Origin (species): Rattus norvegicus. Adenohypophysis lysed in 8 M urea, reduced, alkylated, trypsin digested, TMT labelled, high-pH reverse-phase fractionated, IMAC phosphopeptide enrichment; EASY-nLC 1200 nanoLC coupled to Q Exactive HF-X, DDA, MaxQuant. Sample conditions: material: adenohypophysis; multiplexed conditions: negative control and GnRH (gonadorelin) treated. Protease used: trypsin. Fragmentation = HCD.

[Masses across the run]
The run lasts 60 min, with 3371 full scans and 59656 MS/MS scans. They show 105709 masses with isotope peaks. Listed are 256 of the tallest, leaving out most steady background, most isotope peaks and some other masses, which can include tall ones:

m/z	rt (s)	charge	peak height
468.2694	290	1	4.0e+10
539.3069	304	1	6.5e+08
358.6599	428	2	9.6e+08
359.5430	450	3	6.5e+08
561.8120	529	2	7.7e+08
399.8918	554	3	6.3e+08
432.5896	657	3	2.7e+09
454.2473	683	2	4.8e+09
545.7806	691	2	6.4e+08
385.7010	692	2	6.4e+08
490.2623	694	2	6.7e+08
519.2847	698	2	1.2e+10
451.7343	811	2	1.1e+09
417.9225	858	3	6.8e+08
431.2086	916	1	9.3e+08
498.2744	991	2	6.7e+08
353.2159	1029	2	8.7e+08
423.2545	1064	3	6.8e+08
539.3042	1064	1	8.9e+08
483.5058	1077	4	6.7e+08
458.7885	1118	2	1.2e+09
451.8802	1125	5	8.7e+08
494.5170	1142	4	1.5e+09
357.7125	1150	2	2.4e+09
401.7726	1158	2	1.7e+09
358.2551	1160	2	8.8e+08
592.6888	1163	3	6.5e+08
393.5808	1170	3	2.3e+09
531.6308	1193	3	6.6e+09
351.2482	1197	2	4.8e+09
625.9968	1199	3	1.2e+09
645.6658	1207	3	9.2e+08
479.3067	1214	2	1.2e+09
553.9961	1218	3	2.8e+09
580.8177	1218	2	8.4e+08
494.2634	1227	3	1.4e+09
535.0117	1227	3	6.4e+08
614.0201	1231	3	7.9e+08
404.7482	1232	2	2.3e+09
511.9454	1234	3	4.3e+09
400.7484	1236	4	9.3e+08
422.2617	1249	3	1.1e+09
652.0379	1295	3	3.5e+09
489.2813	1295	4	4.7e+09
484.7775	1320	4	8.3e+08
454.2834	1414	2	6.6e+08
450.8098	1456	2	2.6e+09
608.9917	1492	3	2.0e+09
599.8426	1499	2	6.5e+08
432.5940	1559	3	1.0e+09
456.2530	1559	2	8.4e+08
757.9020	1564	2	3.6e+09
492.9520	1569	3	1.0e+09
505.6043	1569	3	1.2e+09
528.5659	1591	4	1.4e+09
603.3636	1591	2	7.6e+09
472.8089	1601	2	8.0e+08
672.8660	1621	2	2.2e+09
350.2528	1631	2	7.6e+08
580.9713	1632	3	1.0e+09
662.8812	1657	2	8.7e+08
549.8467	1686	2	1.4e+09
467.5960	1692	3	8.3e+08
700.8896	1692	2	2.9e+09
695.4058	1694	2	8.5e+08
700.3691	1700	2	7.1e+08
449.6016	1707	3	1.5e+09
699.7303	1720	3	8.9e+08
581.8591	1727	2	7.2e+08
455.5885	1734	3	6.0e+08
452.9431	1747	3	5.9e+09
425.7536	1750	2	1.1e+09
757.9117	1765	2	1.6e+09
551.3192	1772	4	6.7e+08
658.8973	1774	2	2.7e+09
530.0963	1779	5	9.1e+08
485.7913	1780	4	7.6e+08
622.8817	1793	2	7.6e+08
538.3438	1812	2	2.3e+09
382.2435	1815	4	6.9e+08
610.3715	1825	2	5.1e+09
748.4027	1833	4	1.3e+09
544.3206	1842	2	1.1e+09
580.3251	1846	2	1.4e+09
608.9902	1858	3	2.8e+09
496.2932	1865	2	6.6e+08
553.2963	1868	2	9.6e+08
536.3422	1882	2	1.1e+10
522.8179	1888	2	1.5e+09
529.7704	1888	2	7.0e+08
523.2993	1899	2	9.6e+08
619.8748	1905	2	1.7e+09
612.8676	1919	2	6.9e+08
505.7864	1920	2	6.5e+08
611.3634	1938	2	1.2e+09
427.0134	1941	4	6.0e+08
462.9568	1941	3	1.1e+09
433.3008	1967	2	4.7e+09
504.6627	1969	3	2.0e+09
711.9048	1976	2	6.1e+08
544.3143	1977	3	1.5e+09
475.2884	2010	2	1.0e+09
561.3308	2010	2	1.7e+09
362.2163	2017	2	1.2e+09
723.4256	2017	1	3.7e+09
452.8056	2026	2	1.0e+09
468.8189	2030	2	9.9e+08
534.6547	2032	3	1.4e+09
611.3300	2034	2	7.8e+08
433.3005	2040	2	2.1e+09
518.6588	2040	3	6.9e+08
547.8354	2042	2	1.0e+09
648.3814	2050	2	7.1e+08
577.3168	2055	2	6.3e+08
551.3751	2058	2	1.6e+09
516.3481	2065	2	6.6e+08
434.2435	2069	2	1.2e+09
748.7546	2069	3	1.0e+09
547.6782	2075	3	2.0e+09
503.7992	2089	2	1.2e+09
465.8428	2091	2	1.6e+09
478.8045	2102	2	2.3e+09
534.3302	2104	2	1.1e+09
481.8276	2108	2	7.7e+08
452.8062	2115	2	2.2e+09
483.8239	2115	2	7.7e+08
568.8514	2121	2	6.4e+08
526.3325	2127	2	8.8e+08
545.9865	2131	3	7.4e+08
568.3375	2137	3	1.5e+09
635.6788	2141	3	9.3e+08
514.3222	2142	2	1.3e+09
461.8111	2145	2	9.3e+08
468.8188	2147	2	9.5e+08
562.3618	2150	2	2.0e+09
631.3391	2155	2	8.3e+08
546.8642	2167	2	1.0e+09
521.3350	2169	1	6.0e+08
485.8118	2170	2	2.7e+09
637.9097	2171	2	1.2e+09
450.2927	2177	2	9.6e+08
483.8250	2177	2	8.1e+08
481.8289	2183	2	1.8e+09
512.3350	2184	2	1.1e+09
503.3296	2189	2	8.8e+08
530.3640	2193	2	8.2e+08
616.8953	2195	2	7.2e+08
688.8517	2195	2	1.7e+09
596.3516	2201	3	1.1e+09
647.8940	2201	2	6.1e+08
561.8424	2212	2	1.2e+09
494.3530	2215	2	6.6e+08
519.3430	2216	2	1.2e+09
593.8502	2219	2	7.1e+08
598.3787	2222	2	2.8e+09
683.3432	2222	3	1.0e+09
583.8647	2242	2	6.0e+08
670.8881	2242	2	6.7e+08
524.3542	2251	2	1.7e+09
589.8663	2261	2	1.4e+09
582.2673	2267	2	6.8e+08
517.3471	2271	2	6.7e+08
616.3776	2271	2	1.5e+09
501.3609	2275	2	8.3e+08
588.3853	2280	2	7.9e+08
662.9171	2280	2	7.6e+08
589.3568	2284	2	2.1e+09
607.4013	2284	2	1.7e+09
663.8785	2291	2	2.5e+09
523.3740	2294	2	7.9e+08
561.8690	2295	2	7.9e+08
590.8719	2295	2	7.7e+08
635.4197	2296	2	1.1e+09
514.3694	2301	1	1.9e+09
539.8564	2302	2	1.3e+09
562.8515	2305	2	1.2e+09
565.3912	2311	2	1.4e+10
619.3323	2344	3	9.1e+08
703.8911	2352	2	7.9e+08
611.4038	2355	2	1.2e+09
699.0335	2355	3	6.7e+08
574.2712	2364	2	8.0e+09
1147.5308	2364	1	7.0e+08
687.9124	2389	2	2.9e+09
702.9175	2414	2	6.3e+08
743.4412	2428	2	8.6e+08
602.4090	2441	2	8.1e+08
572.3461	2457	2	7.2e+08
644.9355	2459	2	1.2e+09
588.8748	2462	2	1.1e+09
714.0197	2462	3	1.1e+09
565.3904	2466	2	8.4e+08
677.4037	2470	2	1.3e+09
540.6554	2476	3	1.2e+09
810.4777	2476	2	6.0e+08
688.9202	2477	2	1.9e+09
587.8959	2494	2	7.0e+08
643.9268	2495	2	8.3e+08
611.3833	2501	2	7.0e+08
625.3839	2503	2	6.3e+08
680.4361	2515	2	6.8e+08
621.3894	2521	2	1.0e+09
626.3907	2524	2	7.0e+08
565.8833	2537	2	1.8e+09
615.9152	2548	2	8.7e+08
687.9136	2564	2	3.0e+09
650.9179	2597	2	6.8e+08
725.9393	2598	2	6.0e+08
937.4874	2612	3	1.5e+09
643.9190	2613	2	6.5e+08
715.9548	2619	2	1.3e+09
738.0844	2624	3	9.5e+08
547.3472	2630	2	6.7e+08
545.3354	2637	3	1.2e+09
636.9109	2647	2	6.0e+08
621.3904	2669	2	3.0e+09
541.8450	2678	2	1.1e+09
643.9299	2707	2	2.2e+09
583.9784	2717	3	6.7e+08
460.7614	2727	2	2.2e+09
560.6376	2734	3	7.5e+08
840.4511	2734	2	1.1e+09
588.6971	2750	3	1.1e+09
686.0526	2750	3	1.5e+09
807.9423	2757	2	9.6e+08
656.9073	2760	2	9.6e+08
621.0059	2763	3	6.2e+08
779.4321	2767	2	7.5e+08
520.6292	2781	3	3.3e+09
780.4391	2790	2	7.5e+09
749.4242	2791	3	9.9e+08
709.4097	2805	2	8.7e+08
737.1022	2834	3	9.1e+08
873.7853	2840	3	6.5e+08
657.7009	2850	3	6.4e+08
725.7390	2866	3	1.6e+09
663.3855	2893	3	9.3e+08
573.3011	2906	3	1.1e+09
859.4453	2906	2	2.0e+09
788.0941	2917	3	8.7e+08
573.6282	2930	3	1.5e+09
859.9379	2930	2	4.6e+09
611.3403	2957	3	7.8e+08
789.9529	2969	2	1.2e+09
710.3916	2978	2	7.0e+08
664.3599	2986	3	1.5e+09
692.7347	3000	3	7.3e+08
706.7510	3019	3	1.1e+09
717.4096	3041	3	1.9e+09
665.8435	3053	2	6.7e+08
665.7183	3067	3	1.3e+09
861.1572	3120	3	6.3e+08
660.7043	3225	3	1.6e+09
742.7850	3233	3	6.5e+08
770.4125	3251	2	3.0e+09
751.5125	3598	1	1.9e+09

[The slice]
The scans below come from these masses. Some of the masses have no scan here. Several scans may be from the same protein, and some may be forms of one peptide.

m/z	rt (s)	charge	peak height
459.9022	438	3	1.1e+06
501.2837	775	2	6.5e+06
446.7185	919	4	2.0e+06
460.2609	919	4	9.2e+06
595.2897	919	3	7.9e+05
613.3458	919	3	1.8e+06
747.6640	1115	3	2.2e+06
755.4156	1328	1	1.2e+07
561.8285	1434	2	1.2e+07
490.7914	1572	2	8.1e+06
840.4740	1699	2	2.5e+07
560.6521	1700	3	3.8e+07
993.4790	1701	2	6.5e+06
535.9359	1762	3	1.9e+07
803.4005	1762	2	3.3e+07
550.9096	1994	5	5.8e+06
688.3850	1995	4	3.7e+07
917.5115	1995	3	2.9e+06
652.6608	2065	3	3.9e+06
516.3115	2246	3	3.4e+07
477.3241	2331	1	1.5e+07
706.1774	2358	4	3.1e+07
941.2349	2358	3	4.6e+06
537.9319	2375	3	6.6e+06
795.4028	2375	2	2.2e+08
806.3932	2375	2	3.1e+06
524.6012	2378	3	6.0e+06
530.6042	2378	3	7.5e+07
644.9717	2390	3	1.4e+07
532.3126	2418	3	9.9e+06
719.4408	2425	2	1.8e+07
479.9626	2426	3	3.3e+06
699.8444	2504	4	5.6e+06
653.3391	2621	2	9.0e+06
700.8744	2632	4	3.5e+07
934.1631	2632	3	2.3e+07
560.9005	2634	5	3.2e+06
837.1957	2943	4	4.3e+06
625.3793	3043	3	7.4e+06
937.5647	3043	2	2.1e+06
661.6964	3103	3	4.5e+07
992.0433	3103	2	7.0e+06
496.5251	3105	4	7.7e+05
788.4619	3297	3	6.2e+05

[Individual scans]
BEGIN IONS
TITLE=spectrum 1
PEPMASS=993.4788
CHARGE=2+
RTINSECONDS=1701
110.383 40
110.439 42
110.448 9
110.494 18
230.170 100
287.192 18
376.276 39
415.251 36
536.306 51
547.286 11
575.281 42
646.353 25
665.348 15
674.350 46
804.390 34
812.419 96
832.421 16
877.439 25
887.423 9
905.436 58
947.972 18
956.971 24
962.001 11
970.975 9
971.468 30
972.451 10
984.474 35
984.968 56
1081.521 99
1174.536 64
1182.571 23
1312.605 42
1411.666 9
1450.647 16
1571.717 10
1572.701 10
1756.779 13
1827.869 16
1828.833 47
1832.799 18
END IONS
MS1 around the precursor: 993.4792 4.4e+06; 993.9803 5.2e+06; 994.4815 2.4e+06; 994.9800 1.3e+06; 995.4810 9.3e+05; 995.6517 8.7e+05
Peaks accounted for: no assignments
Rank 1: unidentified

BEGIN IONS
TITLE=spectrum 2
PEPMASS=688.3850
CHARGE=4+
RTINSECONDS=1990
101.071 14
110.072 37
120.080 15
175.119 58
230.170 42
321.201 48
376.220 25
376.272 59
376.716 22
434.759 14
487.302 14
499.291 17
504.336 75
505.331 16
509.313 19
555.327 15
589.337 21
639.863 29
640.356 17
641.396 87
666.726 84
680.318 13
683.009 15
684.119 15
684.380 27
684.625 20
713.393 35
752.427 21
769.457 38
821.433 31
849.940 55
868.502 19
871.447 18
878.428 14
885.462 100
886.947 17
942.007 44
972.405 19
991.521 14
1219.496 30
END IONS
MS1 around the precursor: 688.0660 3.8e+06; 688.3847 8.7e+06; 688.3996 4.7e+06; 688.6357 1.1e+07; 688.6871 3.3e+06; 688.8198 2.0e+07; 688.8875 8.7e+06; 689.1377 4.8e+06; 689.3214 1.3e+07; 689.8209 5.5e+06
Peaks accounted for: 376.27 is y1; 504.34 is y2; 641.40 is y3; 321.20 is y3++; 769.46 is y4; 434.76 is y5++; 555.33 is y8++; 509.31 is b5++; 589.34 is b6++; 639.86 is b7++; 713.39 is b8++; 821.43 is b10++; 849.94 is b11++; 885.46 is b12++; 942.01 is b13++; 991.52 is b14++; 487.30 is y2-NH3; 752.43 is y4-NH3; 376.72 is y4-NH3++; 684.12 is p-NH3++++; 101.07 is immonium Q; 110.07 is immonium H; 120.08 is immonium F; 230.17 is tag ion
Rank 1: (tmt)-K(tmt)TETVC(cam)TFTDGALVQHQK(tmt), firm
Source protein: Fatty acid-binding protein 5 (Fabp5, P55053)

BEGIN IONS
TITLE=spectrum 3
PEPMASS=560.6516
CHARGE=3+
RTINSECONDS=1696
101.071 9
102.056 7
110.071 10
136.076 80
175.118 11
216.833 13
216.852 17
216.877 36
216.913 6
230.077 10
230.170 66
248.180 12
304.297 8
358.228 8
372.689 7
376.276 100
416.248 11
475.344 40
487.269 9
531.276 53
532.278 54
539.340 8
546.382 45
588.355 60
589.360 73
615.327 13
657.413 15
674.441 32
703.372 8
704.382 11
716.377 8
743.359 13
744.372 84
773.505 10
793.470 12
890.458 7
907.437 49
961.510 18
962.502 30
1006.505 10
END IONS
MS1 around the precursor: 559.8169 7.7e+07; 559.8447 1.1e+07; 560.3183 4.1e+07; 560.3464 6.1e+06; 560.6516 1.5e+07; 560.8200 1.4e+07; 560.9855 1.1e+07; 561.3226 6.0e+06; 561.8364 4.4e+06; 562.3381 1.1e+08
Peaks accounted for: 376.28 is y1; 475.34 is y2; 546.38 is y3; 674.44 is y4; 773.51 is y5; 358.23 is b1; 487.27 is b2; 615.33 is b3; 744.37 is b4; 907.44 is b5; 1006.51 is b6; 657.41 is y4-NH3; 716.38 is a4; 101.07 is immonium Q; 102.06 is immonium E; 136.08 is immonium Y; 230.17 is tag ion
Rank 1: (tmt)-QEQEYVQAVK(tmt), firm
Source protein: Annexin A1 (Anxa1, P07150)

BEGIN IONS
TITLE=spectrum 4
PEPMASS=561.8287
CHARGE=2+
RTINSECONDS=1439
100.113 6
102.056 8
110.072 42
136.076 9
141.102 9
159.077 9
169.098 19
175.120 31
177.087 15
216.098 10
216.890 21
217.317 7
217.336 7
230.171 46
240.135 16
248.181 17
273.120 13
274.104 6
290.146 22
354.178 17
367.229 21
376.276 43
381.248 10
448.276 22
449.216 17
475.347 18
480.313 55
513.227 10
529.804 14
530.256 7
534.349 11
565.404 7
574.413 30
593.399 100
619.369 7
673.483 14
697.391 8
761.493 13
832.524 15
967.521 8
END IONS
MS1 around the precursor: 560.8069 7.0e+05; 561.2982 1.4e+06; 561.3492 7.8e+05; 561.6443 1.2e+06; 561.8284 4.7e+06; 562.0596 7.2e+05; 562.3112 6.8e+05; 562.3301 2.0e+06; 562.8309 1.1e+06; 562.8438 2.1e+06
Peaks accounted for: 177.09 is y2; 530.26 is y6; 367.23 is b1; 480.31 is b2; 593.40 is b3; 761.49 is b5; 381.25 is b5++; 832.52 is b6; 159.08 is y2-H2O; 273.12 is y3-H2O; 274.10 is y3-NH3; 513.23 is y6-NH3; 565.40 is a3; 141.10 is PA-CO internal; 169.10 is PA internal; 216.10 is NT internal; 240.14 is PAA internal; 354.18 is PAAN internal; 110.07 is immonium H; 230.17 is tag ion
Rank 1: (tmt)-HLIPAANTG, firm
Source protein: 14-3-3 protein epsilon (Ywhae, P62260)

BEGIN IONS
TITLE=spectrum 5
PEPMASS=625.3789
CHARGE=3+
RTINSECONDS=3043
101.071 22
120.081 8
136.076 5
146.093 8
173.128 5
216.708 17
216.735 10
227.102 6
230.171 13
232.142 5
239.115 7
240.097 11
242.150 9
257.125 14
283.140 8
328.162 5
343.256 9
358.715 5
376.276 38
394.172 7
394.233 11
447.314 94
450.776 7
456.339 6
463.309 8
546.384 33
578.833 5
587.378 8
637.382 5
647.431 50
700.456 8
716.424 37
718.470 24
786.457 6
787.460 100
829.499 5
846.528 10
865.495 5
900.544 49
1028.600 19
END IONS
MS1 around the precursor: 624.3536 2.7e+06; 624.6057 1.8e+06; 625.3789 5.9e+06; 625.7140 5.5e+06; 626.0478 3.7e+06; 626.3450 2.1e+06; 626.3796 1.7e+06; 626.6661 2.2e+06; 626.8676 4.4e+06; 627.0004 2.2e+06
Peaks accounted for: 376.28 is y1; 447.31 is y2; 546.38 is y3; 647.43 is y4; 718.47 is y5; 846.53 is y6; 343.26 is b1; 456.34 is b2; 587.38 is b3; 716.42 is b4; 787.46 is b5; 900.54 is b6; 1028.60 is b7; 700.46 is y5-H2O; 829.50 is y6-NH3; 242.15 is IQ internal; 257.13 is QQ internal; 328.16 is QQA internal; 101.07 is immonium Q; 230.17 is tag ion
Rank 1: (tmt)-IIMEAIQQATVAK(tmt), firm
Source protein: Polyribonucleotide nucleotidyltransferase 1, mitochondrial (Pnpt1, G3V6G7)

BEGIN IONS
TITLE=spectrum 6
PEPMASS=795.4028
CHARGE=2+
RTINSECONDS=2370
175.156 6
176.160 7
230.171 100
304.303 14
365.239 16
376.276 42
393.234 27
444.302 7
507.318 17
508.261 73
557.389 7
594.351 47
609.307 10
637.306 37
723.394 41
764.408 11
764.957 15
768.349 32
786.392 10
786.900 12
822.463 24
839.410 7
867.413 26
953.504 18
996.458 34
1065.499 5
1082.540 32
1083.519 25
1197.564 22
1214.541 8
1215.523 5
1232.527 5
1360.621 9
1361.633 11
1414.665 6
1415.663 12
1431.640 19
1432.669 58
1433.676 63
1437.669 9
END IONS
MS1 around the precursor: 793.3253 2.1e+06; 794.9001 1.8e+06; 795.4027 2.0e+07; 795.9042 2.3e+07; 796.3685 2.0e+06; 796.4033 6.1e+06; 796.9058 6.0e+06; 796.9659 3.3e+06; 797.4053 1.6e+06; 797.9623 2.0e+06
Peaks accounted for: 376.28 is y1; 507.32 is y2; 594.35 is y3; 723.39 is y4; 822.46 is y5; 953.50 is y6; 1082.54 is y7; 1197.56 is y8; 393.23 is b1; 508.26 is b2; 637.31 is b3; 768.35 is b4; 867.41 is b5; 996.46 is b6; 1214.54 is b8; 365.24 is a1; 609.31 is a3; 786.39 is p-H2O++; 786.90 is p-NH3++; 230.17 is tag ion
Rank 1: (tmt)-YDEMVESMK(tmt), firm
Source protein: 14-3-3 protein epsilon (Ywhae, P62260)

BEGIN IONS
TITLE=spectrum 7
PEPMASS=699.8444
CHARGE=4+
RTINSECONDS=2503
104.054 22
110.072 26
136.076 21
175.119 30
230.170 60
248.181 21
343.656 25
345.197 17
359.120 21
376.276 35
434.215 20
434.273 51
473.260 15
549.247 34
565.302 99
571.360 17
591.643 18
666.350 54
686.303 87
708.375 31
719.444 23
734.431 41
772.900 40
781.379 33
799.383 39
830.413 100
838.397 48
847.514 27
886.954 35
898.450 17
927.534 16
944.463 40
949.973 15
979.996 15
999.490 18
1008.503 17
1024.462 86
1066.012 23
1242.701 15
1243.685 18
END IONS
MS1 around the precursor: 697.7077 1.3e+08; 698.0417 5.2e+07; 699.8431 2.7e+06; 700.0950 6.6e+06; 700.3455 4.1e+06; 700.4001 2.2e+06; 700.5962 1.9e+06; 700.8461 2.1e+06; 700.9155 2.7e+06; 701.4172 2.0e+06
Peaks accounted for: 175.12 is y1; 434.22 is y3; 549.25 is y4; 686.30 is y5; 343.66 is y5++; 799.38 is y6; 898.45 is y7; 708.38 is y9++; 772.90 is y10++; 830.41 is y11++; 886.95 is y12++; 591.64 is y12+++; 944.46 is y13++; 980.00 is y14++; 1008.50 is y15++; 1066.01 is y16++; 565.30 is b3; 666.35 is b4; 781.38 is b5; 838.40 is b6; 1024.46 is b8; 999.49 is b14++; 359.12 is N(deam)GAD internal; 104.05 is immonium M; 110.07 is immonium H; 230.17 is tag ion
Rank 1: (tmt)-GFMTN(deam)GADIDEC(cam)K(tmt)VIHDVC(cam)R, firm
Source protein: Fibrillin-1 (Fbn1, A6HPX0)

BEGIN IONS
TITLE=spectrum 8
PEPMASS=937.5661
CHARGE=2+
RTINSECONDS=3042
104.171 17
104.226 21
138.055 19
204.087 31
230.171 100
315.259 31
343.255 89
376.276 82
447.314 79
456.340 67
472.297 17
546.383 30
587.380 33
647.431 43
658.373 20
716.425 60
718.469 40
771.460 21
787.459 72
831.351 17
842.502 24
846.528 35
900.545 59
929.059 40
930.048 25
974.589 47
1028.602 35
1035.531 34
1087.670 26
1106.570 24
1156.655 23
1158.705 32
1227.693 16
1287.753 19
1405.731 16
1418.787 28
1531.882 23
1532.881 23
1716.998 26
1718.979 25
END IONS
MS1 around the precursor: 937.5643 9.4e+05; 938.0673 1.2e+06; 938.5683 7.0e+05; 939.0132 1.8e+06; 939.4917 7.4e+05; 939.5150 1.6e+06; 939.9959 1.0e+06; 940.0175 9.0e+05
The same neutral mass as scan 5, at another charge and at about the same time. Recurring here: that scan's b6, b7, y1, y2, y3, y4, y5 and y6.
Peaks accounted for: 376.28 is y1; 447.31 is y2; 546.38 is y3; 647.43 is y4; 718.47 is y5; 846.53 is y6; 974.59 is y7; 1087.67 is y8; 1158.71 is y9; 1287.75 is y10; 1418.79 is y11; 1531.88 is y12; 343.26 is b1; 456.34 is b2; 587.38 is b3; 716.43 is b4; 787.46 is b5; 900.55 is b6; 1028.60 is b7; 1156.66 is b8; 1227.69 is b9; 315.26 is a1; 929.06 is p-NH3++; 230.17 is tag ion; 1532.88 is y12 isotope
Rank 1: (tmt)-IIMEAIQQATVAK(tmt), firm
Source protein: Polyribonucleotide nucleotidyltransferase 1, mitochondrial (Pnpt1, G3V6G7)

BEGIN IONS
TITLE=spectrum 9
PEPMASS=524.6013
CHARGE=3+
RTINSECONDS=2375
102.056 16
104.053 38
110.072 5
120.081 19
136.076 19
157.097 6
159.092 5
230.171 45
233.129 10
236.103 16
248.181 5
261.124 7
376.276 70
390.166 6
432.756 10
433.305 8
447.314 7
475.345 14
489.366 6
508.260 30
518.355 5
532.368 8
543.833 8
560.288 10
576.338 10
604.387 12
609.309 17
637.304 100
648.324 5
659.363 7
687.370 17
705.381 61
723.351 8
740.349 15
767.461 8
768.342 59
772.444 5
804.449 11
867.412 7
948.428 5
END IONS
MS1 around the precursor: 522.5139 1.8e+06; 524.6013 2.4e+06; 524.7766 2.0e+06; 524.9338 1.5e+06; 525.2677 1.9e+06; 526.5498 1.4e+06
Against scan 6, this peptide measures about 18.01 Da lighter. Shared peaks include that scan's b2, b3, b4, b5 and y1. Moved by the same mass: scan 6's y3 to 576.34, y4 to 705.38, y5 to 804.45.
Peaks accounted for: 376.28 is y1; 576.34 is y3; 705.38 is y4; 804.45 is y5; 508.26 is b2; 637.30 is b3; 768.34 is b4; 867.41 is b5; 687.37 is y4-H2O; 609.31 is a3; 740.35 is a4; 102.06 is immonium E; 104.05 is immonium M; 136.08 is immonium Y; 230.17 is tag ion
Rank 1: (tmt)-YDEMVES(-h2o)MK(tmt), fair; (tmt)-YDEMVE(-h2o)SMK(tmt), speculative
Source protein: 14-3-3 protein epsilon (Ywhae, P62260)

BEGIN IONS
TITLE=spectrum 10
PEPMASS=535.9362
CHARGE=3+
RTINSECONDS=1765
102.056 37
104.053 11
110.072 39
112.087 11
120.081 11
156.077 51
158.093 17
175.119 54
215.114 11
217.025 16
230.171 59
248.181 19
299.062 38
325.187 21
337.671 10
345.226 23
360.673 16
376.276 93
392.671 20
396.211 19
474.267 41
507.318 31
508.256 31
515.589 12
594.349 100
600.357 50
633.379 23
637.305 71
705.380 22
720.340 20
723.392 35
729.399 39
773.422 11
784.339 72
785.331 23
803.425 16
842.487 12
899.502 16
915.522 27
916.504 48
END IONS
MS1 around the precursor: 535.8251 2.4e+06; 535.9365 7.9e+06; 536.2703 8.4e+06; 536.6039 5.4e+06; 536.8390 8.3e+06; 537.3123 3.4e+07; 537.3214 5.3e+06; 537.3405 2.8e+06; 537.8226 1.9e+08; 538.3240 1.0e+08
Compared with scan 6, this peptide measures about 16.00 Da heavier. The peaks in common include scan 6's b2, b3, y1, y2, y3 and y4. Moved by the same mass: that scan's b4 to 784.34.
Peaks accounted for: 376.28 is y1; 507.32 is y2; 594.35 is y3; 723.39 is y4; 508.26 is b2; 637.31 is b3; 784.34 is b4; 705.38 is y4-H2O; 720.34 is b4-CH4SO; 102.06 is immonium E; 104.05 is immonium M; 230.17 is tag ion
Rank 1: (tmt)-YDEM(ox)VESMK(tmt), firm
Source protein: 14-3-3 protein epsilon (Ywhae, P62260)

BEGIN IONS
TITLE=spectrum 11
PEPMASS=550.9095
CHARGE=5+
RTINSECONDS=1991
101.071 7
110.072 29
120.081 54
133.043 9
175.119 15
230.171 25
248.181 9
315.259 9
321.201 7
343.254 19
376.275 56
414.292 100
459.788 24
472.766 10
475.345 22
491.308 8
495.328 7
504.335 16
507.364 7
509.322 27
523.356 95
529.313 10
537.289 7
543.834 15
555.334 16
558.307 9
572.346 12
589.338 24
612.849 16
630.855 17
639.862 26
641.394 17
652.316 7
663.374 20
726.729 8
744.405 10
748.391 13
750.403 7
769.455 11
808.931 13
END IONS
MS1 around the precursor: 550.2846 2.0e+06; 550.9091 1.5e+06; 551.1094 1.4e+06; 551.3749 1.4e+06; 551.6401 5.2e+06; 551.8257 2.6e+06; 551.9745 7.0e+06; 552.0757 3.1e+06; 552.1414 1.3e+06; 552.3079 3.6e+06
Same neutral mass as scan 2, in a different charge state and at about the same time. Shared peaks include that scan's b6++, b7++, y1, y2, y3, y3++, y4 and y8++.
Peaks accounted for: 376.28 is y1; 504.34 is y2; 641.39 is y3; 321.20 is y3++; 769.46 is y4; 491.31 is y6++; 555.33 is y8++; 612.85 is y9++; 663.37 is y10++; 459.79 is b4++; 509.32 is b5++; 589.34 is b6++; 639.86 is b7++; 630.86 is b7-H2O++; 101.07 is immonium Q; 110.07 is immonium H; 120.08 is immonium F; 133.04 is immonium C(cam); 230.17 is tag ion
Rank 1: (tmt)-K(tmt)TETVC(cam)TFTDGALVQHQK(tmt), firm
Source protein: Fatty acid-binding protein 5 (Fabp5, P55053)

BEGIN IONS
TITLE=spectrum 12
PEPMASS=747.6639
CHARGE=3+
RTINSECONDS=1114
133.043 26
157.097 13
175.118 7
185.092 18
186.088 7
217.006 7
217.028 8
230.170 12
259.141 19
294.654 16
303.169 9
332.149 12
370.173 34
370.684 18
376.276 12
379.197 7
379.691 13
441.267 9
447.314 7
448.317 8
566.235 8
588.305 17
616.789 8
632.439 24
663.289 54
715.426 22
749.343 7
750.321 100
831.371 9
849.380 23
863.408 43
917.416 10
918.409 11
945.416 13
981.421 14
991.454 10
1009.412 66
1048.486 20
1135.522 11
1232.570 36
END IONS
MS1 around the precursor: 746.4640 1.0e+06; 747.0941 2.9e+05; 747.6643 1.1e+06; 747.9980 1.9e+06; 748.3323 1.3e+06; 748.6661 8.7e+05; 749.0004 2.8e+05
Peaks accounted for: 175.12 is y1; 566.24 is y5; 663.29 is y6; 332.15 is y6++; 750.32 is y7; 863.41 is y8; 1048.49 is y10; 1135.52 is y11; 1232.57 is y12; 616.79 is y12++; 441.27 is b2; 588.31 is b3; 849.38 is b5; 1009.41 is b6; 831.37 is b5-H2O; 945.42 is b6-CH4SO; 981.42 is a6; 157.10 is PS-CO internal; 185.09 is PS internal; 186.09 is GQ internal; 370.17 is PSGQ internal; 133.04 is immonium C(cam); 230.17 is tag ion
Rank 1: (tmt)-PNM(ox)C(cam)TC(cam)PSGQISPSC(cam)GSR, firm
Source protein: Fibrillin-1 (Fbn1, A6HPX0)

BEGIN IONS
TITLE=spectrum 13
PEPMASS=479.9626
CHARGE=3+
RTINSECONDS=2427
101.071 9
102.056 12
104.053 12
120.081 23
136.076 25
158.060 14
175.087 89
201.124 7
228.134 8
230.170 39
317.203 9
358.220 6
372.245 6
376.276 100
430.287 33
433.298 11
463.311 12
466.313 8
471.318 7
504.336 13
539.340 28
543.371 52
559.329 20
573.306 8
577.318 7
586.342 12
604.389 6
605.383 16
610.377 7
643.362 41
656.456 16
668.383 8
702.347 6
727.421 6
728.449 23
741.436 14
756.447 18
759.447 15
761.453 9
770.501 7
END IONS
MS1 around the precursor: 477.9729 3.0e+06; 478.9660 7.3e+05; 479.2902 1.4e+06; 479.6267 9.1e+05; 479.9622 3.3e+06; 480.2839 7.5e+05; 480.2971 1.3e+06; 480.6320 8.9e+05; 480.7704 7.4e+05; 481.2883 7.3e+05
Peaks accounted for: 376.28 is y1; 539.34 is y2; 668.38 is y3; 317.20 is b1; 430.29 is b2; 543.37 is b3; 656.46 is b4; 770.50 is b5; 102.06 is immonium E; 136.08 is immonium Y; 230.17 is tag ion
Rank 1: (tmt)-SIILNEYK(tmt), firm
Source protein: Polyribonucleotide nucleotidyltransferase 1, mitochondrial (Pnpt1, G3V6G7)

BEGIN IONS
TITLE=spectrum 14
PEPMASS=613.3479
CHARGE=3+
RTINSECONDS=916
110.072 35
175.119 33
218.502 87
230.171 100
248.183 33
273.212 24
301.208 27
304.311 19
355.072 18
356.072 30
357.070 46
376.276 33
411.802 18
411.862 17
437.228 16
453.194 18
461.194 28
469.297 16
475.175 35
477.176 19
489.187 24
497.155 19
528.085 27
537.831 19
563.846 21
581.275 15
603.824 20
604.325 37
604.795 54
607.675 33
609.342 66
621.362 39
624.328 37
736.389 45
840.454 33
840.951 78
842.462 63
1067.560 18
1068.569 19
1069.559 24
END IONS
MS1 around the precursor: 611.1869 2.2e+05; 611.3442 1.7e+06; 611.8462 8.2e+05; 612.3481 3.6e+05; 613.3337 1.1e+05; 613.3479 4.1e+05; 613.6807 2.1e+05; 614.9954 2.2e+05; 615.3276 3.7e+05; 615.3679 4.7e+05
Peaks accounted for: 376.28 is y1; 621.36 is y3; 736.39 is y4; 437.23 is y5++; 609.34 is b6++; 607.68 is p-NH3+++; 110.07 is immonium H; 230.17 is tag ion
Rank 1: (tmt)-K(tmt)YSQHDMNK(tmt), good
Source protein: Annexin A1 (Anxa1, P07150)

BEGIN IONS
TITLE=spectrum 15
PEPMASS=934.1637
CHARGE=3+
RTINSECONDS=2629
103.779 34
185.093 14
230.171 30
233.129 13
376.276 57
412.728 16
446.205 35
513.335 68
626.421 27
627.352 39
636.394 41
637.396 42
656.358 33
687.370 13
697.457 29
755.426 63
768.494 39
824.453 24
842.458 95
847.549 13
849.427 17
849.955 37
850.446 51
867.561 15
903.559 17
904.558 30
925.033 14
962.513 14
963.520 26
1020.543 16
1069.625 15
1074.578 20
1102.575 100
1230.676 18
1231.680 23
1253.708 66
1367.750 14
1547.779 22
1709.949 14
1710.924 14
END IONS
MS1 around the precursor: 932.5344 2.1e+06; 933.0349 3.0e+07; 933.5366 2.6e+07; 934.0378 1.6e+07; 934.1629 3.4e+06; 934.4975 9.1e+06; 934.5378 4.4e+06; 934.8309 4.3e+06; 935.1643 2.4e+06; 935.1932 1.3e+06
Peaks accounted for: 376.28 is y1; 513.34 is y2; 626.42 is y3; 697.46 is y4; 768.49 is y5; 867.56 is y6; 1069.63 is y8; 1253.71 is y10; 627.35 is y10++; 1367.75 is y11; 849.96 is y14++; 656.36 is b6; 755.43 is b7; 842.46 is b8; 1102.58 is b10; 1547.78 is b14; 824.45 is b8-H2O; 1074.58 is a10; 185.09 is SP internal; 446.21 is PSFN internal; 230.17 is tag ion
Rank 1: (tmt)-GGPGSAVSPYPSFNPSSDVAALHK(tmt), firm
Source protein: Annexin A1 (Anxa1, P07150)

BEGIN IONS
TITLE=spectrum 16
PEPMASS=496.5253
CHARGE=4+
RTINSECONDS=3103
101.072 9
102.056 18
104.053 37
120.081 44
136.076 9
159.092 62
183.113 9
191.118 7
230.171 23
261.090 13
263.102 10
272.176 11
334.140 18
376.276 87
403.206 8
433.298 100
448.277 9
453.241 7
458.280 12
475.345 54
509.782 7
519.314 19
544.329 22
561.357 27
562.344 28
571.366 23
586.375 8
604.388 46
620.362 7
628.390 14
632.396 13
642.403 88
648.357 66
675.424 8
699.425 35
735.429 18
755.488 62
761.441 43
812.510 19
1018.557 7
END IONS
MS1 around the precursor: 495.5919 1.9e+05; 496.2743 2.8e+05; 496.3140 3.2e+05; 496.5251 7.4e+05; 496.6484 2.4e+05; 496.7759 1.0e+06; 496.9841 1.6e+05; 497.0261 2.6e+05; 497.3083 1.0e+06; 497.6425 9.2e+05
Peaks accounted for: 376.28 is y1; 433.30 is y2; 561.36 is y3; 632.40 is y4; 448.28 is b2; 519.31 is b3; 648.36 is b4; 761.44 is b5; 1018.56 is b7; 544.33 is y3-NH3; 509.78 is y8-H2O++; 620.36 is a4; 263.10 is FD internal; 334.14 is AFD internal; 101.07 is immonium Q; 102.06 is immonium E; 120.08 is immonium F; 159.09 is immonium W; 230.17 is tag ion
Rank 1: (tmt)-AFAELWAFDAAQGK(tmt), firm
Source protein: Protein AMBP (Ambp, Q64240)
Likely also present: (tmt)-AVLDALLEGK(tmt)/3 at m/z 496.31, with 562.34 is y3; 628.39 is b4; 675.42 is y4; 699.43 is b5; 812.51 is b6

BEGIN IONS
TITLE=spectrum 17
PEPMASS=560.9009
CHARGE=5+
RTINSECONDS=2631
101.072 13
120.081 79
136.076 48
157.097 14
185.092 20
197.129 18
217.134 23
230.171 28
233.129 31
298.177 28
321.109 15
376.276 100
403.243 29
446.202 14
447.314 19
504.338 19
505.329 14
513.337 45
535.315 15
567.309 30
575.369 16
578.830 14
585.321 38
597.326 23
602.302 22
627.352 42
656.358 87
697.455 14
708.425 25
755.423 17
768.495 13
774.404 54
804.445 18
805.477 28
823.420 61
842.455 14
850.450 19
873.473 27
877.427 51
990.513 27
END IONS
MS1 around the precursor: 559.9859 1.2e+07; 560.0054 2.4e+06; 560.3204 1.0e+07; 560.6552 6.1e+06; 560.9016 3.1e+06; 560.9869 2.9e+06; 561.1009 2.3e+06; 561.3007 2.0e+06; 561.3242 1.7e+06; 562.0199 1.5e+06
Same neutral mass as scan 15, at another charge and at about the same time. The peaks in common include that scan's b6, b7, b8, y1, y2, y4, y5 and y10++.
Peaks accounted for: 376.28 is y1; 513.34 is y2; 697.46 is y4; 768.50 is y5; 535.32 is y8++; 578.83 is y9++; 627.35 is y10++; 585.32 is b5; 656.36 is b6; 755.42 is b7; 842.46 is b8; 567.31 is b5-H2O; 157.10 is SP-CO internal; 185.09 is SP internal; 446.20 is PSFN internal; 120.08 is immonium F; 136.08 is immonium Y; 230.17 is tag ion
Rank 1: (tmt)-GGPGSAVSPYPSFNPSSDVAALHK(tmt), good
Source protein: Annexin A1 (Anxa1, P07150)

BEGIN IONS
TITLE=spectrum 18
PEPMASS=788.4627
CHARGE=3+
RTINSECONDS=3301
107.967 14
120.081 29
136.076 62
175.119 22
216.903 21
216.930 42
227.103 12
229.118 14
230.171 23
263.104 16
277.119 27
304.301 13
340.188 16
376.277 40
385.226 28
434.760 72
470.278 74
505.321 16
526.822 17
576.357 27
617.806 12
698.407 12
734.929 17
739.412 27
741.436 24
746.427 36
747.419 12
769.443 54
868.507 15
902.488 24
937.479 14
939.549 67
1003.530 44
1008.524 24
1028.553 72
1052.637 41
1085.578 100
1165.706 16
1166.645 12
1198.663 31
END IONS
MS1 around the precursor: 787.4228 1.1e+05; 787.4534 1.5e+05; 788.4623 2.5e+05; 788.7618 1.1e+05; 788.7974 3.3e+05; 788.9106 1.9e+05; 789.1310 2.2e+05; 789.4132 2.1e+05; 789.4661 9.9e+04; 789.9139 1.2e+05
Peaks accounted for: 175.12 is y1; 746.43 is y6; 1028.55 is y9; 1085.58 is y10; 1198.66 is y11; 698.41 is b6; 769.44 is b7; 868.51 is b8; 939.55 is b9; 1052.64 is b10; 1165.71 is b11; 120.08 is immonium F; 230.17 is tag ion
Rank 1: (tmt)-PTGGVGAVALLIGPNAPVIFDR, good
Source protein: Hydroxymethylglutaryl-CoA synthase, cytoplasmic (Hmgcs1, P17425)

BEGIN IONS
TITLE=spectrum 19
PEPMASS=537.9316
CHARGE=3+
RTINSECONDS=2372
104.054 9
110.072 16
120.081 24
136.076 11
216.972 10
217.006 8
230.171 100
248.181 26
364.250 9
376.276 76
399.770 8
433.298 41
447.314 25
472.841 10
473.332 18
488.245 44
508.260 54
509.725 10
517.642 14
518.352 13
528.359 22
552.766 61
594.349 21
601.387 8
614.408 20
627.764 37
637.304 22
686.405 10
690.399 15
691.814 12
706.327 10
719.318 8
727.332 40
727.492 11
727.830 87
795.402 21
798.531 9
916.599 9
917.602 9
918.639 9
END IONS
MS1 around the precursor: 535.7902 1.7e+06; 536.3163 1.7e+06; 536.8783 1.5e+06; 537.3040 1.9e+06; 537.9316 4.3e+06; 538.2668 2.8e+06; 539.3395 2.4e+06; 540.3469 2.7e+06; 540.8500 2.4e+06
Against scan 6, the neutral mass is about 21.98 Da heavier. The peaks in common include that scan's b2, b3, y1 and y3.
Peaks accounted for: 376.28 is y1; 594.35 is y3; 488.25 is y6++; 552.77 is y7++; 508.26 is b2; 637.30 is b3; 104.05 is immonium M; 136.08 is immonium Y; 230.17 is tag ion
Rank 1: (tmt)-YDEMVESMK(tmt) and a sodium ion in place of a proton (+21.982 Da), position not fixed by the fragments, good
Source protein: 14-3-3 protein epsilon (Ywhae, P62260)

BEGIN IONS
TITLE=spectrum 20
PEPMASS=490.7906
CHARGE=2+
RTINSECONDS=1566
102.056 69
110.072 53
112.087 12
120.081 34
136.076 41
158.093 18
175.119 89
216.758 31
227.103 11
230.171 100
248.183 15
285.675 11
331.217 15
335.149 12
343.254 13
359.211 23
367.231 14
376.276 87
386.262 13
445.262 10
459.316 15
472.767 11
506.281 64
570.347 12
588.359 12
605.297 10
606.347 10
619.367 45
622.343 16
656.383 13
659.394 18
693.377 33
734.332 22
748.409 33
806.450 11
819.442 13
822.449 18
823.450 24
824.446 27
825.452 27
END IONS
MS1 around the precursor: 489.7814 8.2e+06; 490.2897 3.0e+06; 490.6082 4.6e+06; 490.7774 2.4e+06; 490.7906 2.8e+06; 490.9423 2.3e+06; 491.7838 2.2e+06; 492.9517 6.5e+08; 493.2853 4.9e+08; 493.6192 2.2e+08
Peaks accounted for: 175.12 is y1; 622.34 is b4; 693.38 is b5; 806.45 is b6; 158.09 is y1-NH3; 112.09 is immonium R-NH3; 120.08 is immonium F; 230.17 is tag ion
Rank 1: (tmt)-GTFSALR, tentative; (tmt)-TASVFAR, speculative
Source protein: Slit guidance ligand 2 (Slit2, A0A8I6A6K5), if the peptide is right

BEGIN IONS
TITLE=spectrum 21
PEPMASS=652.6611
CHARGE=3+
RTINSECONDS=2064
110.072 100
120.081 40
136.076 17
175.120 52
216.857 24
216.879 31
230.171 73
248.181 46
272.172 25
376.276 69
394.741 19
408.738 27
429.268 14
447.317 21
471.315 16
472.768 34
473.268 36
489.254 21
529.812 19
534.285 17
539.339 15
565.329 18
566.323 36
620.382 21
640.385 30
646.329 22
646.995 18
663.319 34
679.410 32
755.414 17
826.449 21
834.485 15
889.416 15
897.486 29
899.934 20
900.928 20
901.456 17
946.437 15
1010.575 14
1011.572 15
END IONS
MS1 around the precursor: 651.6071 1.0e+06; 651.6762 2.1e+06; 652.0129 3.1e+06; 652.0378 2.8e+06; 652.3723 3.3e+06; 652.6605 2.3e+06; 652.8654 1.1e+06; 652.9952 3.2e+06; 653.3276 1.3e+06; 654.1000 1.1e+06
Peaks accounted for: 175.12 is y1; 534.29 is y10++; 663.32 is b3; 889.42 is b5; 946.44 is b6; 646.33 is y6-NH3; 120.08 is immonium F; 230.17 is tag ion
Rank 1: (tmt)-C(cam)LC(cam)PEGFSLSSTGRR, good
Source protein: Fibrillin-1 (Fbn1, A6HPX0)
Likely also present: (tmt)-AQHLHQLAADTYK(tmt)/3 at m/z 652.04, with 376.28 is y1; 429.27 is b2; 539.34 is y2; 566.32 is b3; 640.39 is y3; 679.41 is b4; 755.41 is y4; 826.45 is y5; 897.49 is y6; 1010.58 is y7

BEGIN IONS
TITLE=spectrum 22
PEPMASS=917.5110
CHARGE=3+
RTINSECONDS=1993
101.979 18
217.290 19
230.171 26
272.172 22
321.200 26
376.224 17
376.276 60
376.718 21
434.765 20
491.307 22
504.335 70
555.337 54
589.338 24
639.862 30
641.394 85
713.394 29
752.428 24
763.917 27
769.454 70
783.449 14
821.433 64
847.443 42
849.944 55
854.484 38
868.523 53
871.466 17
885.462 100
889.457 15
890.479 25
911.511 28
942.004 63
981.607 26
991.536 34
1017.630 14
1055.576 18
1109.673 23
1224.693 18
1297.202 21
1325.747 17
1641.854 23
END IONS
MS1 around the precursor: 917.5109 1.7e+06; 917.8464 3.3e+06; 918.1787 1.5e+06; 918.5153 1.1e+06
Same neutral mass as scan 11, in a different charge state and at about the same time. Recurring here: that scan's b7++, y1, y2, y3, y3++, y4, y6++ and y8++.
Peaks accounted for: 376.28 is y1; 504.34 is y2; 641.39 is y3; 321.20 is y3++; 769.45 is y4; 868.52 is y5; 434.77 is y5++; 981.61 is y6; 491.31 is y6++; 1109.67 is y8; 555.34 is y8++; 1224.69 is y9; 1325.75 is y10; 1017.63 is b5; 589.34 is b6++; 639.86 is b7++; 713.39 is b8++; 763.92 is b9++; 1641.85 is b10; 821.43 is b10++; 849.94 is b11++; 885.46 is b12++; 942.00 is b13++; 991.54 is b14++; 1055.58 is b15++; 752.43 is y4-NH3; 376.72 is y4-NH3++; 911.51 is p-H2O+++; 230.17 is tag ion
Rank 1: (tmt)-K(tmt)TETVC(cam)TFTDGALVQHQK(tmt), firm
Source protein: Fatty acid-binding protein 5 (Fabp5, P55053)

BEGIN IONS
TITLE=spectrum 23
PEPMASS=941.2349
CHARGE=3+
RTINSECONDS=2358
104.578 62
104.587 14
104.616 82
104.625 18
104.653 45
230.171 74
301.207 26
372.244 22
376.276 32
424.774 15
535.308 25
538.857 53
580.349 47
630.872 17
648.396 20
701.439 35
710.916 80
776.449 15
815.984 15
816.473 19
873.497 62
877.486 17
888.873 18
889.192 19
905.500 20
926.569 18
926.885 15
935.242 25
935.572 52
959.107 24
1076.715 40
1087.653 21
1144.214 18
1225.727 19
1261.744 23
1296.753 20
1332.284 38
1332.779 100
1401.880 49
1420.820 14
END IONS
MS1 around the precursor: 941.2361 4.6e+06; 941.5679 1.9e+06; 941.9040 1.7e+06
Peaks accounted for: 376.28 is y1; 1076.72 is y5; 538.86 is y5++; 1401.88 is y8; 701.44 is y8++; 959.11 is y11++; 1087.65 is y13++; 1225.73 is y15++; 301.21 is b1; 372.24 is b2; 535.31 is b3; 648.40 is b4; 776.45 is b5; 905.50 is b6; 1420.82 is b9; 710.92 is b9++; 815.98 is b11++; 873.50 is b12++; 230.17 is tag ion
Rank 1: (tmt)-AAYLQETGK(tmt)PLDETLK(tmt)K(tmt), firm
Source protein: Annexin A1 (Anxa1, P07150)

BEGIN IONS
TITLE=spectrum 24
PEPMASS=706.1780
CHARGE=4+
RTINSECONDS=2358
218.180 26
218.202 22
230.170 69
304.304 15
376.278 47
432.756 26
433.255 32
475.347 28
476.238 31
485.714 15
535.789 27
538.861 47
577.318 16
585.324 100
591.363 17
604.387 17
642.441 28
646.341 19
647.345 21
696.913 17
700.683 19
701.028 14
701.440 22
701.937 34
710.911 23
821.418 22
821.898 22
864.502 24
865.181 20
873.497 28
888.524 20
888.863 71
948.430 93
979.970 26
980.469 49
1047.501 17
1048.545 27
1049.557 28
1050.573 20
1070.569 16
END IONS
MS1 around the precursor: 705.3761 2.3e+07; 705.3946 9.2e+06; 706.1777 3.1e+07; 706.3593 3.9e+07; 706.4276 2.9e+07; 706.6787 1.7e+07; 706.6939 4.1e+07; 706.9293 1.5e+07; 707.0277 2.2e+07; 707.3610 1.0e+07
The same neutral mass as scan 23, in a different charge state and at about the same time. The peaks in common include that scan's b9++, b12++, y1, y5++ and y8++.
Peaks accounted for: 376.28 is y1; 538.86 is y5++; 701.44 is y8++; 710.91 is b9++; 873.50 is b12++; 864.50 is b12-H2O++; 230.17 is tag ion; 701.94 is y8++ isotope
Rank 1: (tmt)-AAYLQETGK(tmt)PLDETLK(tmt)K(tmt), tentative
Source protein: Annexin A1 (Anxa1, P07150), if the peptide is right

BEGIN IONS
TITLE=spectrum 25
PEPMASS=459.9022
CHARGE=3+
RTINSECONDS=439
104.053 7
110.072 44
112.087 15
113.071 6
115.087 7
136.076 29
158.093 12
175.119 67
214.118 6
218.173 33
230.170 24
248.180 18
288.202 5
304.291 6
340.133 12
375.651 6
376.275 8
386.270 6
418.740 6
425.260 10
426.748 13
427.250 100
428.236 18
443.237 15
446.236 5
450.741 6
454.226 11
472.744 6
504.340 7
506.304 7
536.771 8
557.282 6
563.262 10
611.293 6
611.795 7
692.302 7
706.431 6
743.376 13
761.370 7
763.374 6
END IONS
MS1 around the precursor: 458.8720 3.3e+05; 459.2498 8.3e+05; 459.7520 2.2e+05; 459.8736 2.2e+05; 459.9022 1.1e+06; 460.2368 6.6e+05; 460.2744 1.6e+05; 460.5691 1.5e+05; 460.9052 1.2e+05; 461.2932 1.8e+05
Peaks accounted for: 175.12 is y1; 563.26 is y4; 692.30 is y5; 386.27 is b1; 472.74 is b5++; 536.77 is b6++; 158.09 is y1-NH3; 506.30 is b2-NH3; 454.23 is p-NH3+++; 104.05 is immonium M; 110.07 is immonium H; 112.09 is immonium R-NH3; 136.08 is immonium Y; 230.17 is tag ion
Rank 1: (tmt)-RHYEEQMR, firm
Source protein: non-specific serine/threonine protein kinase (Tnik, A0A0G2K490)

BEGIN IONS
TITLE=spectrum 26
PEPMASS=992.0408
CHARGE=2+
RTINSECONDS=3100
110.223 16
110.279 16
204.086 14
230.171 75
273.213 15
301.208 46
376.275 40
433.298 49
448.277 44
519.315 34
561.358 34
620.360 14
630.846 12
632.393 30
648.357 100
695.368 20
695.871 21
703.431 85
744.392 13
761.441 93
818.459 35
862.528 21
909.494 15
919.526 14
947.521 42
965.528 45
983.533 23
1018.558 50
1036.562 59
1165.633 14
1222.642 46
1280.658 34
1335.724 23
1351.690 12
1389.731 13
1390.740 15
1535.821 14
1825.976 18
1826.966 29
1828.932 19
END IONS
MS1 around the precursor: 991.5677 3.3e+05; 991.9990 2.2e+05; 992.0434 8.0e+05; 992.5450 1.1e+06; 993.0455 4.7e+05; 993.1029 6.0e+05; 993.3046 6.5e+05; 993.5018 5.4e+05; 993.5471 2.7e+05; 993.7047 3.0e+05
Same neutral mass as scan 16, at another charge and at about the same time. Recurring here: scan 16's b3, b4, b5, b7, y1, y2, y3 and y4.
Peaks accounted for: 376.28 is y1; 433.30 is y2; 561.36 is y3; 632.39 is y4; 703.43 is y5; 818.46 is y6; 965.53 is y7; 1036.56 is y8; 1222.64 is y9; 1335.72 is y10; 1535.82 is y12; 301.21 is b1; 448.28 is b2; 519.32 is b3; 648.36 is b4; 761.44 is b5; 947.52 is b6; 1018.56 is b7; 1165.63 is b8; 1280.66 is b9; 1351.69 is b10; 273.21 is a1; 620.36 is a4; 919.53 is a6; 983.53 is p-NH3++; 230.17 is tag ion
Rank 1: (tmt)-AFAELWAFDAAQGK(tmt), firm
Source protein: Protein AMBP (Ambp, Q64240)

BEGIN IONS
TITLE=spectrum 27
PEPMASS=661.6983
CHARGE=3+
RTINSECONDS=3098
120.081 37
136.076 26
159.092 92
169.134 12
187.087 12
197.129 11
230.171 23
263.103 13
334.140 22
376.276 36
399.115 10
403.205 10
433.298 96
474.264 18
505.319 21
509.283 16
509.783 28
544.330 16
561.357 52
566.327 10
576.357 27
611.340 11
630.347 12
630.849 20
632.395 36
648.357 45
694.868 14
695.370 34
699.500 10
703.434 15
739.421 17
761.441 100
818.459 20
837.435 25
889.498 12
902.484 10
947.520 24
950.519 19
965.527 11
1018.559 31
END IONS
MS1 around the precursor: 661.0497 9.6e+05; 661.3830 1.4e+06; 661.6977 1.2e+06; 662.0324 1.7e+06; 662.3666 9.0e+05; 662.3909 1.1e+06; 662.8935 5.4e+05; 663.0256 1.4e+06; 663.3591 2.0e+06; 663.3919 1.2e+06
Same neutral mass as scan 16, at another charge and at about the same time. The peaks in common include scan 16's b4, b5, b7, y1, y2, y3 and y4.
Peaks accounted for: 376.28 is y1; 433.30 is y2; 561.36 is y3; 632.40 is y4; 703.43 is y5; 818.46 is y6; 965.53 is y7; 648.36 is b4; 761.44 is b5; 947.52 is b6; 1018.56 is b7; 544.33 is y3-NH3; 474.26 is y7-H2O++; 509.78 is y8-H2O++; 630.35 is b4-H2O; 263.10 is FD internal; 334.14 is AFD internal; 120.08 is immonium F; 159.09 is immonium W; 230.17 is tag ion
Rank 1: (tmt)-AFAELWAFDAAQGK(tmt), firm
Source protein: Protein AMBP (Ambp, Q64240)

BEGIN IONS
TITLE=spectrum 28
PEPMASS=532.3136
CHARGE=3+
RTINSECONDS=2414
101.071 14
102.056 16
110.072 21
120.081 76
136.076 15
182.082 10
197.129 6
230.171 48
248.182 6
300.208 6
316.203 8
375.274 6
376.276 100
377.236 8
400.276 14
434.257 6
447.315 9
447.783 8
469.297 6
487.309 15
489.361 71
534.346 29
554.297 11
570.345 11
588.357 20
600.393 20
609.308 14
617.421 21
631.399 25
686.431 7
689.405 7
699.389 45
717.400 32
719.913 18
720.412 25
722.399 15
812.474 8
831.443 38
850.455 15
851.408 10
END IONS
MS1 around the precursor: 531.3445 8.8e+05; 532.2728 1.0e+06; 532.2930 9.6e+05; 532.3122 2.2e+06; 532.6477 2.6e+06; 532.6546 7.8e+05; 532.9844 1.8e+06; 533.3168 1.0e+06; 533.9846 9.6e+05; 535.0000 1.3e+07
Peaks accounted for: 376.28 is y1; 447.32 is y2; 534.35 is y3; 631.40 is y4; 316.20 is y4++; 609.31 is b3; 722.40 is b4; 850.46 is b5; 101.07 is immonium Q; 102.06 is immonium E; 136.08 is immonium Y; 230.17 is tag ion
Rank 1: (tmt)-ESYLQIPSAK(tmt) via the M+1 peak, firm
Source protein: Slit guidance ligand 2 (Slit2, A0A8I6A6K5)

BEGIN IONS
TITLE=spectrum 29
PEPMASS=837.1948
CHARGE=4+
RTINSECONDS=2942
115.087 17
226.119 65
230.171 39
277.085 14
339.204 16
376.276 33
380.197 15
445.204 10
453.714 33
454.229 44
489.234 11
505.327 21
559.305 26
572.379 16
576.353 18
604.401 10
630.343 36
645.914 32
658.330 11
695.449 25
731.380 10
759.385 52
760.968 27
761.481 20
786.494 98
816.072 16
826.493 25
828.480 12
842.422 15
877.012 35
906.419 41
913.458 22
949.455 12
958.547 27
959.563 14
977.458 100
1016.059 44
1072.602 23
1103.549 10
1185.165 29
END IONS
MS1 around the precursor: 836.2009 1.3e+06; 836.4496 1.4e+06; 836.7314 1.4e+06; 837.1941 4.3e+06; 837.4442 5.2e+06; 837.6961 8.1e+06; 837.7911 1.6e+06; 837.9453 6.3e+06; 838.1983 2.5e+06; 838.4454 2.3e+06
Peaks accounted for: 376.28 is y1; 576.35 is y3; 786.49 is y5; 572.38 is y6++; 645.91 is y7++; 695.45 is y8++; 760.97 is y9++; 826.49 is y10++; 877.01 is y11++; 958.55 is y12++; 1016.06 is y13++; 1072.60 is y14++; 1185.17 is y16++; 559.31 is b4; 630.34 is b5; 759.39 is b6; 906.42 is b7; 977.46 is b8; 842.42 is b7-CH4SO; 913.46 is b8-CH4SO; 226.12 is PQ internal; 277.09 is EM(ox) internal; 339.20 is PQI internal; 454.23 is PQID internal; 604.40 is VFK(tmt) internal; 230.17 is tag ion
Rank 1: (tmt)-GGTNAEM(ox)APQIDYTMMVFK(tmt)PIAEK(tmt), firm
Source protein: RNA 3'-terminal phosphate cyclase (Rtca, A0A8I6AF49)

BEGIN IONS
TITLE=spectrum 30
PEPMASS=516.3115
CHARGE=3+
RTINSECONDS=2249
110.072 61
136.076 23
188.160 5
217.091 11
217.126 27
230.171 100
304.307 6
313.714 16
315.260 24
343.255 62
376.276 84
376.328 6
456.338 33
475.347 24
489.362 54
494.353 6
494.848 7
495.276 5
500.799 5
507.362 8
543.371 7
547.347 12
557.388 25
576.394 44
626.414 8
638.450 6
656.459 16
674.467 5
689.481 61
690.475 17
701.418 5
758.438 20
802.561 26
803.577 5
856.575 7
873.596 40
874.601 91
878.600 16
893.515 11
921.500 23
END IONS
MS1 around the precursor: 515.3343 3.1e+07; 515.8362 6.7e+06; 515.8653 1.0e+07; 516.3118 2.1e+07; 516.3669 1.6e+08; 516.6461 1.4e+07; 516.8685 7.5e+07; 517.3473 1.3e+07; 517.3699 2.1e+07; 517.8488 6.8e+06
Peaks accounted for: 376.28 is y1; 489.36 is y2; 626.41 is y3; 313.71 is y3++; 500.80 is y7++; 547.35 is b3; 701.42 is b5; 758.44 is b6; 921.50 is b7; 893.52 is a7; 110.07 is immonium H; 136.08 is immonium Y; 230.17 is tag ion
Rank 1: (tmt)-FIGPGGYHLK(tmt), good
Source protein: Polyribonucleotide nucleotidyltransferase 1, mitochondrial (Pnpt1, G3V6G7)

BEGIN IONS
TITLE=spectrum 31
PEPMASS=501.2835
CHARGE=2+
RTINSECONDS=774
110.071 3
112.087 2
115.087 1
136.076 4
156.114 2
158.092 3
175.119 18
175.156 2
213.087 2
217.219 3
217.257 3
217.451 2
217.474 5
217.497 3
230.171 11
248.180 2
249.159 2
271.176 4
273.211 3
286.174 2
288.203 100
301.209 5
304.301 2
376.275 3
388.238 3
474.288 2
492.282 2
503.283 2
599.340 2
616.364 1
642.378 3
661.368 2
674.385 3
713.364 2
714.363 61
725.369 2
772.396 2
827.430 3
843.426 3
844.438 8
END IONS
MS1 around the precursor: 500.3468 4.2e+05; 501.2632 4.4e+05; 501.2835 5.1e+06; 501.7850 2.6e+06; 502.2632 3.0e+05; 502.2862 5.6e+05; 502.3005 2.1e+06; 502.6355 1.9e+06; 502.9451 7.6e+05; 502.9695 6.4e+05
Peaks accounted for: 175.12 is y1; 288.20 is y2; 301.21 is b1; 388.24 is b2; 599.34 is b4; 714.36 is b5; 827.43 is b6; 158.09 is y1-NH3; 271.18 is y2-NH3; 273.21 is a1; 474.29 is a3; 492.28 is p-H2O++; 213.09 is PD internal; 112.09 is immonium R-NH3; 230.17 is tag ion
Rank 1: (tmt)-ASNPDLR, tentative
Source protein: non-specific serine/threonine protein kinase (Tnik, A0A0G2K490), if the peptide is right

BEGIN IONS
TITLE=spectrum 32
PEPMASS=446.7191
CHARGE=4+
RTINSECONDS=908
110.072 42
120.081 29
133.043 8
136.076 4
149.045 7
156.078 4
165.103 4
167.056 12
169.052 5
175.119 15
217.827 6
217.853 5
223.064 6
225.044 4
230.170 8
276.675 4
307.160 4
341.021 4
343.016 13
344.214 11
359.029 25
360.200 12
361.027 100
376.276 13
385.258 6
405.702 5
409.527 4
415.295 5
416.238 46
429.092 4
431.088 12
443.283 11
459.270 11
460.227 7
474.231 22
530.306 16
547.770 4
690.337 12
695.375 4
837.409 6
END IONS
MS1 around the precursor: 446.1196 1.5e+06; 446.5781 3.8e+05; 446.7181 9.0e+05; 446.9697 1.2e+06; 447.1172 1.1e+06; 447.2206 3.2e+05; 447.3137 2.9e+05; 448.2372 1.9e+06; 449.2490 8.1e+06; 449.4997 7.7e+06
Peaks accounted for: 175.12 is y1; 360.20 is y3; 459.27 is y4; 530.31 is y5; 690.34 is y6; 837.41 is y7; 344.21 is b1; 443.28 is b2; 695.38 is b4; 405.70 is b5++; 474.23 is b6++; 547.77 is b7++; 110.07 is immonium H; 120.08 is immonium F; 133.04 is immonium C(cam); 230.17 is tag ion
Rank 1: (tmt)-NVHDN(deam)HFC(cam)AVNAR, firm
Source protein: Coronin (Coro2b, F1LMV9)

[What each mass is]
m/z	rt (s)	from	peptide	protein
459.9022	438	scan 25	(tmt)-RHYEEQMR	Tnik
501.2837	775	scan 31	(tmt)-ASNPDLR (only a guess)	Tnik, if the peptide is right
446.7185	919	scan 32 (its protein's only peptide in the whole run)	(tmt)-NVHDN(deam)HFC(cam)AVNAR	Coro2b (rests on one peptide)
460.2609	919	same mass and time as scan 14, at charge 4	(tmt)-K(tmt)YSQHDMNK(tmt)	Anxa1
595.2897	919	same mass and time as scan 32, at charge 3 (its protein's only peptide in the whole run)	(tmt)-NVHDN(deam)HFC(cam)AVNAR	Coro2b (rests on one peptide)
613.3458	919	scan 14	(tmt)-K(tmt)YSQHDMNK(tmt)	Anxa1
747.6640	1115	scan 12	(tmt)-PNM(ox)C(cam)TC(cam)PSGQISPSC(cam)GSR	Fbn1
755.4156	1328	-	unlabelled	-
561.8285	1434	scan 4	(tmt)-HLIPAANTG	Ywhae
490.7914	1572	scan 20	(tmt)-GTFSALR (only a guess)	Slit2, if the peptide is right
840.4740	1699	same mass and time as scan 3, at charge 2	(tmt)-QEQEYVQAVK(tmt)	Anxa1
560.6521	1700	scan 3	(tmt)-QEQEYVQAVK(tmt)	Anxa1
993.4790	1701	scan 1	unlabelled	-
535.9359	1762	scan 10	(tmt)-YDEM(ox)VESMK(tmt)	Ywhae
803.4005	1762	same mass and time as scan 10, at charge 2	(tmt)-YDEM(ox)VESMK(tmt)	Ywhae
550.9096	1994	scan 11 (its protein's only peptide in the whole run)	(tmt)-K(tmt)TETVC(cam)TFTDGALVQHQK(tmt)	Fabp5 (rests on one peptide)
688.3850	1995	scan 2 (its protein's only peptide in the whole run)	(tmt)-K(tmt)TETVC(cam)TFTDGALVQHQK(tmt)	Fabp5 (rests on one peptide)
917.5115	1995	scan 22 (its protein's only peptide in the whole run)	(tmt)-K(tmt)TETVC(cam)TFTDGALVQHQK(tmt)	Fabp5 (rests on one peptide)
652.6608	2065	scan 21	(tmt)-C(cam)LC(cam)PEGFSLSSTGRR	Fbn1
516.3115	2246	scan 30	(tmt)-FIGPGGYHLK(tmt)	Pnpt1
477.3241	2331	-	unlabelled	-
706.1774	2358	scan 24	(tmt)-AAYLQETGK(tmt)PLDETLK(tmt)K(tmt) (uncertain)	Anxa1, if the peptide is right
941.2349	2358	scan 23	(tmt)-AAYLQETGK(tmt)PLDETLK(tmt)K(tmt)	Anxa1
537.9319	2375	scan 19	(tmt)-YDEMVESMK(tmt) and a sodium ion in place of a proton (+21.982 Da), position not fixed by the fragments	Ywhae
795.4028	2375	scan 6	(tmt)-YDEMVESMK(tmt)	Ywhae
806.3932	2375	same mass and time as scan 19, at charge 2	(tmt)-YDEMVESMK(tmt) plus a sodium ion in place of a proton (+21.982 Da), site not determined	Ywhae
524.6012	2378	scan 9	(tmt)-YDEMVES(-h2o)MK(tmt) (site uncertain)	Ywhae
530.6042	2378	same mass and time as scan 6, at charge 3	(tmt)-YDEMVESMK(tmt)	Ywhae
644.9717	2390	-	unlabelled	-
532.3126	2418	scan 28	(tmt)-ESYLQIPSAK(tmt) via the M+1 peak	Slit2
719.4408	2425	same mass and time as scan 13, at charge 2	(tmt)-SIILNEYK(tmt)	Pnpt1
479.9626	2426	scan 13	(tmt)-SIILNEYK(tmt)	Pnpt1
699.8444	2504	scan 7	(tmt)-GFMTN(deam)GADIDEC(cam)K(tmt)VIHDVC(cam)R	Fbn1
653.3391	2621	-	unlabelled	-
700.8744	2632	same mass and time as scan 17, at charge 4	(tmt)-GGPGSAVSPYPSFNPSSDVAALHK(tmt)	Anxa1
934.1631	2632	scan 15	(tmt)-GGPGSAVSPYPSFNPSSDVAALHK(tmt)	Anxa1
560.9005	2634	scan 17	(tmt)-GGPGSAVSPYPSFNPSSDVAALHK(tmt)	Anxa1
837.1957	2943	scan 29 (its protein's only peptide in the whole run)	(tmt)-GGTNAEM(ox)APQIDYTMMVFK(tmt)PIAEK(tmt)	Rtca (rests on one peptide)
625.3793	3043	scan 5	(tmt)-IIMEAIQQATVAK(tmt)	Pnpt1
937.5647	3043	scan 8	(tmt)-IIMEAIQQATVAK(tmt)	Pnpt1
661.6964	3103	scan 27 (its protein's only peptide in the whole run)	(tmt)-AFAELWAFDAAQGK(tmt)	Ambp (rests on one peptide)
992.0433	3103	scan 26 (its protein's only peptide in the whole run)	(tmt)-AFAELWAFDAAQGK(tmt)	Ambp (rests on one peptide)
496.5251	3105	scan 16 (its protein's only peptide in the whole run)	(tmt)-AFAELWAFDAAQGK(tmt)	Ambp (rests on one peptide)
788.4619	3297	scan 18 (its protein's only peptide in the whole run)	(tmt)-PTGGVGAVALLIGPNAPVIFDR	Hmgcs1 (rests on one peptide)

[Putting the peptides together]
- Scans 3, 14, 15, 17 and 23: 4 peptides of Annexin A1 (Anxa1, P07150). These scans cover residues 17-26, 30-53, 82-98 and 242-250 of its 346 residues. Scan 24 may belong here too.
- Scans 4, 6, 9, 10 and 19: 2 peptides of 14-3-3 protein epsilon (Ywhae, P62260). These scans cover residues 20-28 and 107-115 of its 255 residues.
- Scans 5, 8, 13 and 30: 3 peptides of Polyribonucleotide nucleotidyltransferase 1, mitochondrial (Pnpt1, G3V6G7). These scans cover residues 350-357, 570-582 and 620-629 of its 784 residues.
- Scans 7, 12 and 21: 3 peptides of Fibrillin-1 (Fbn1, A6HPX0). These scans cover residues 97-114, 2039-2053 and 2396-2415 of its 2872 residues.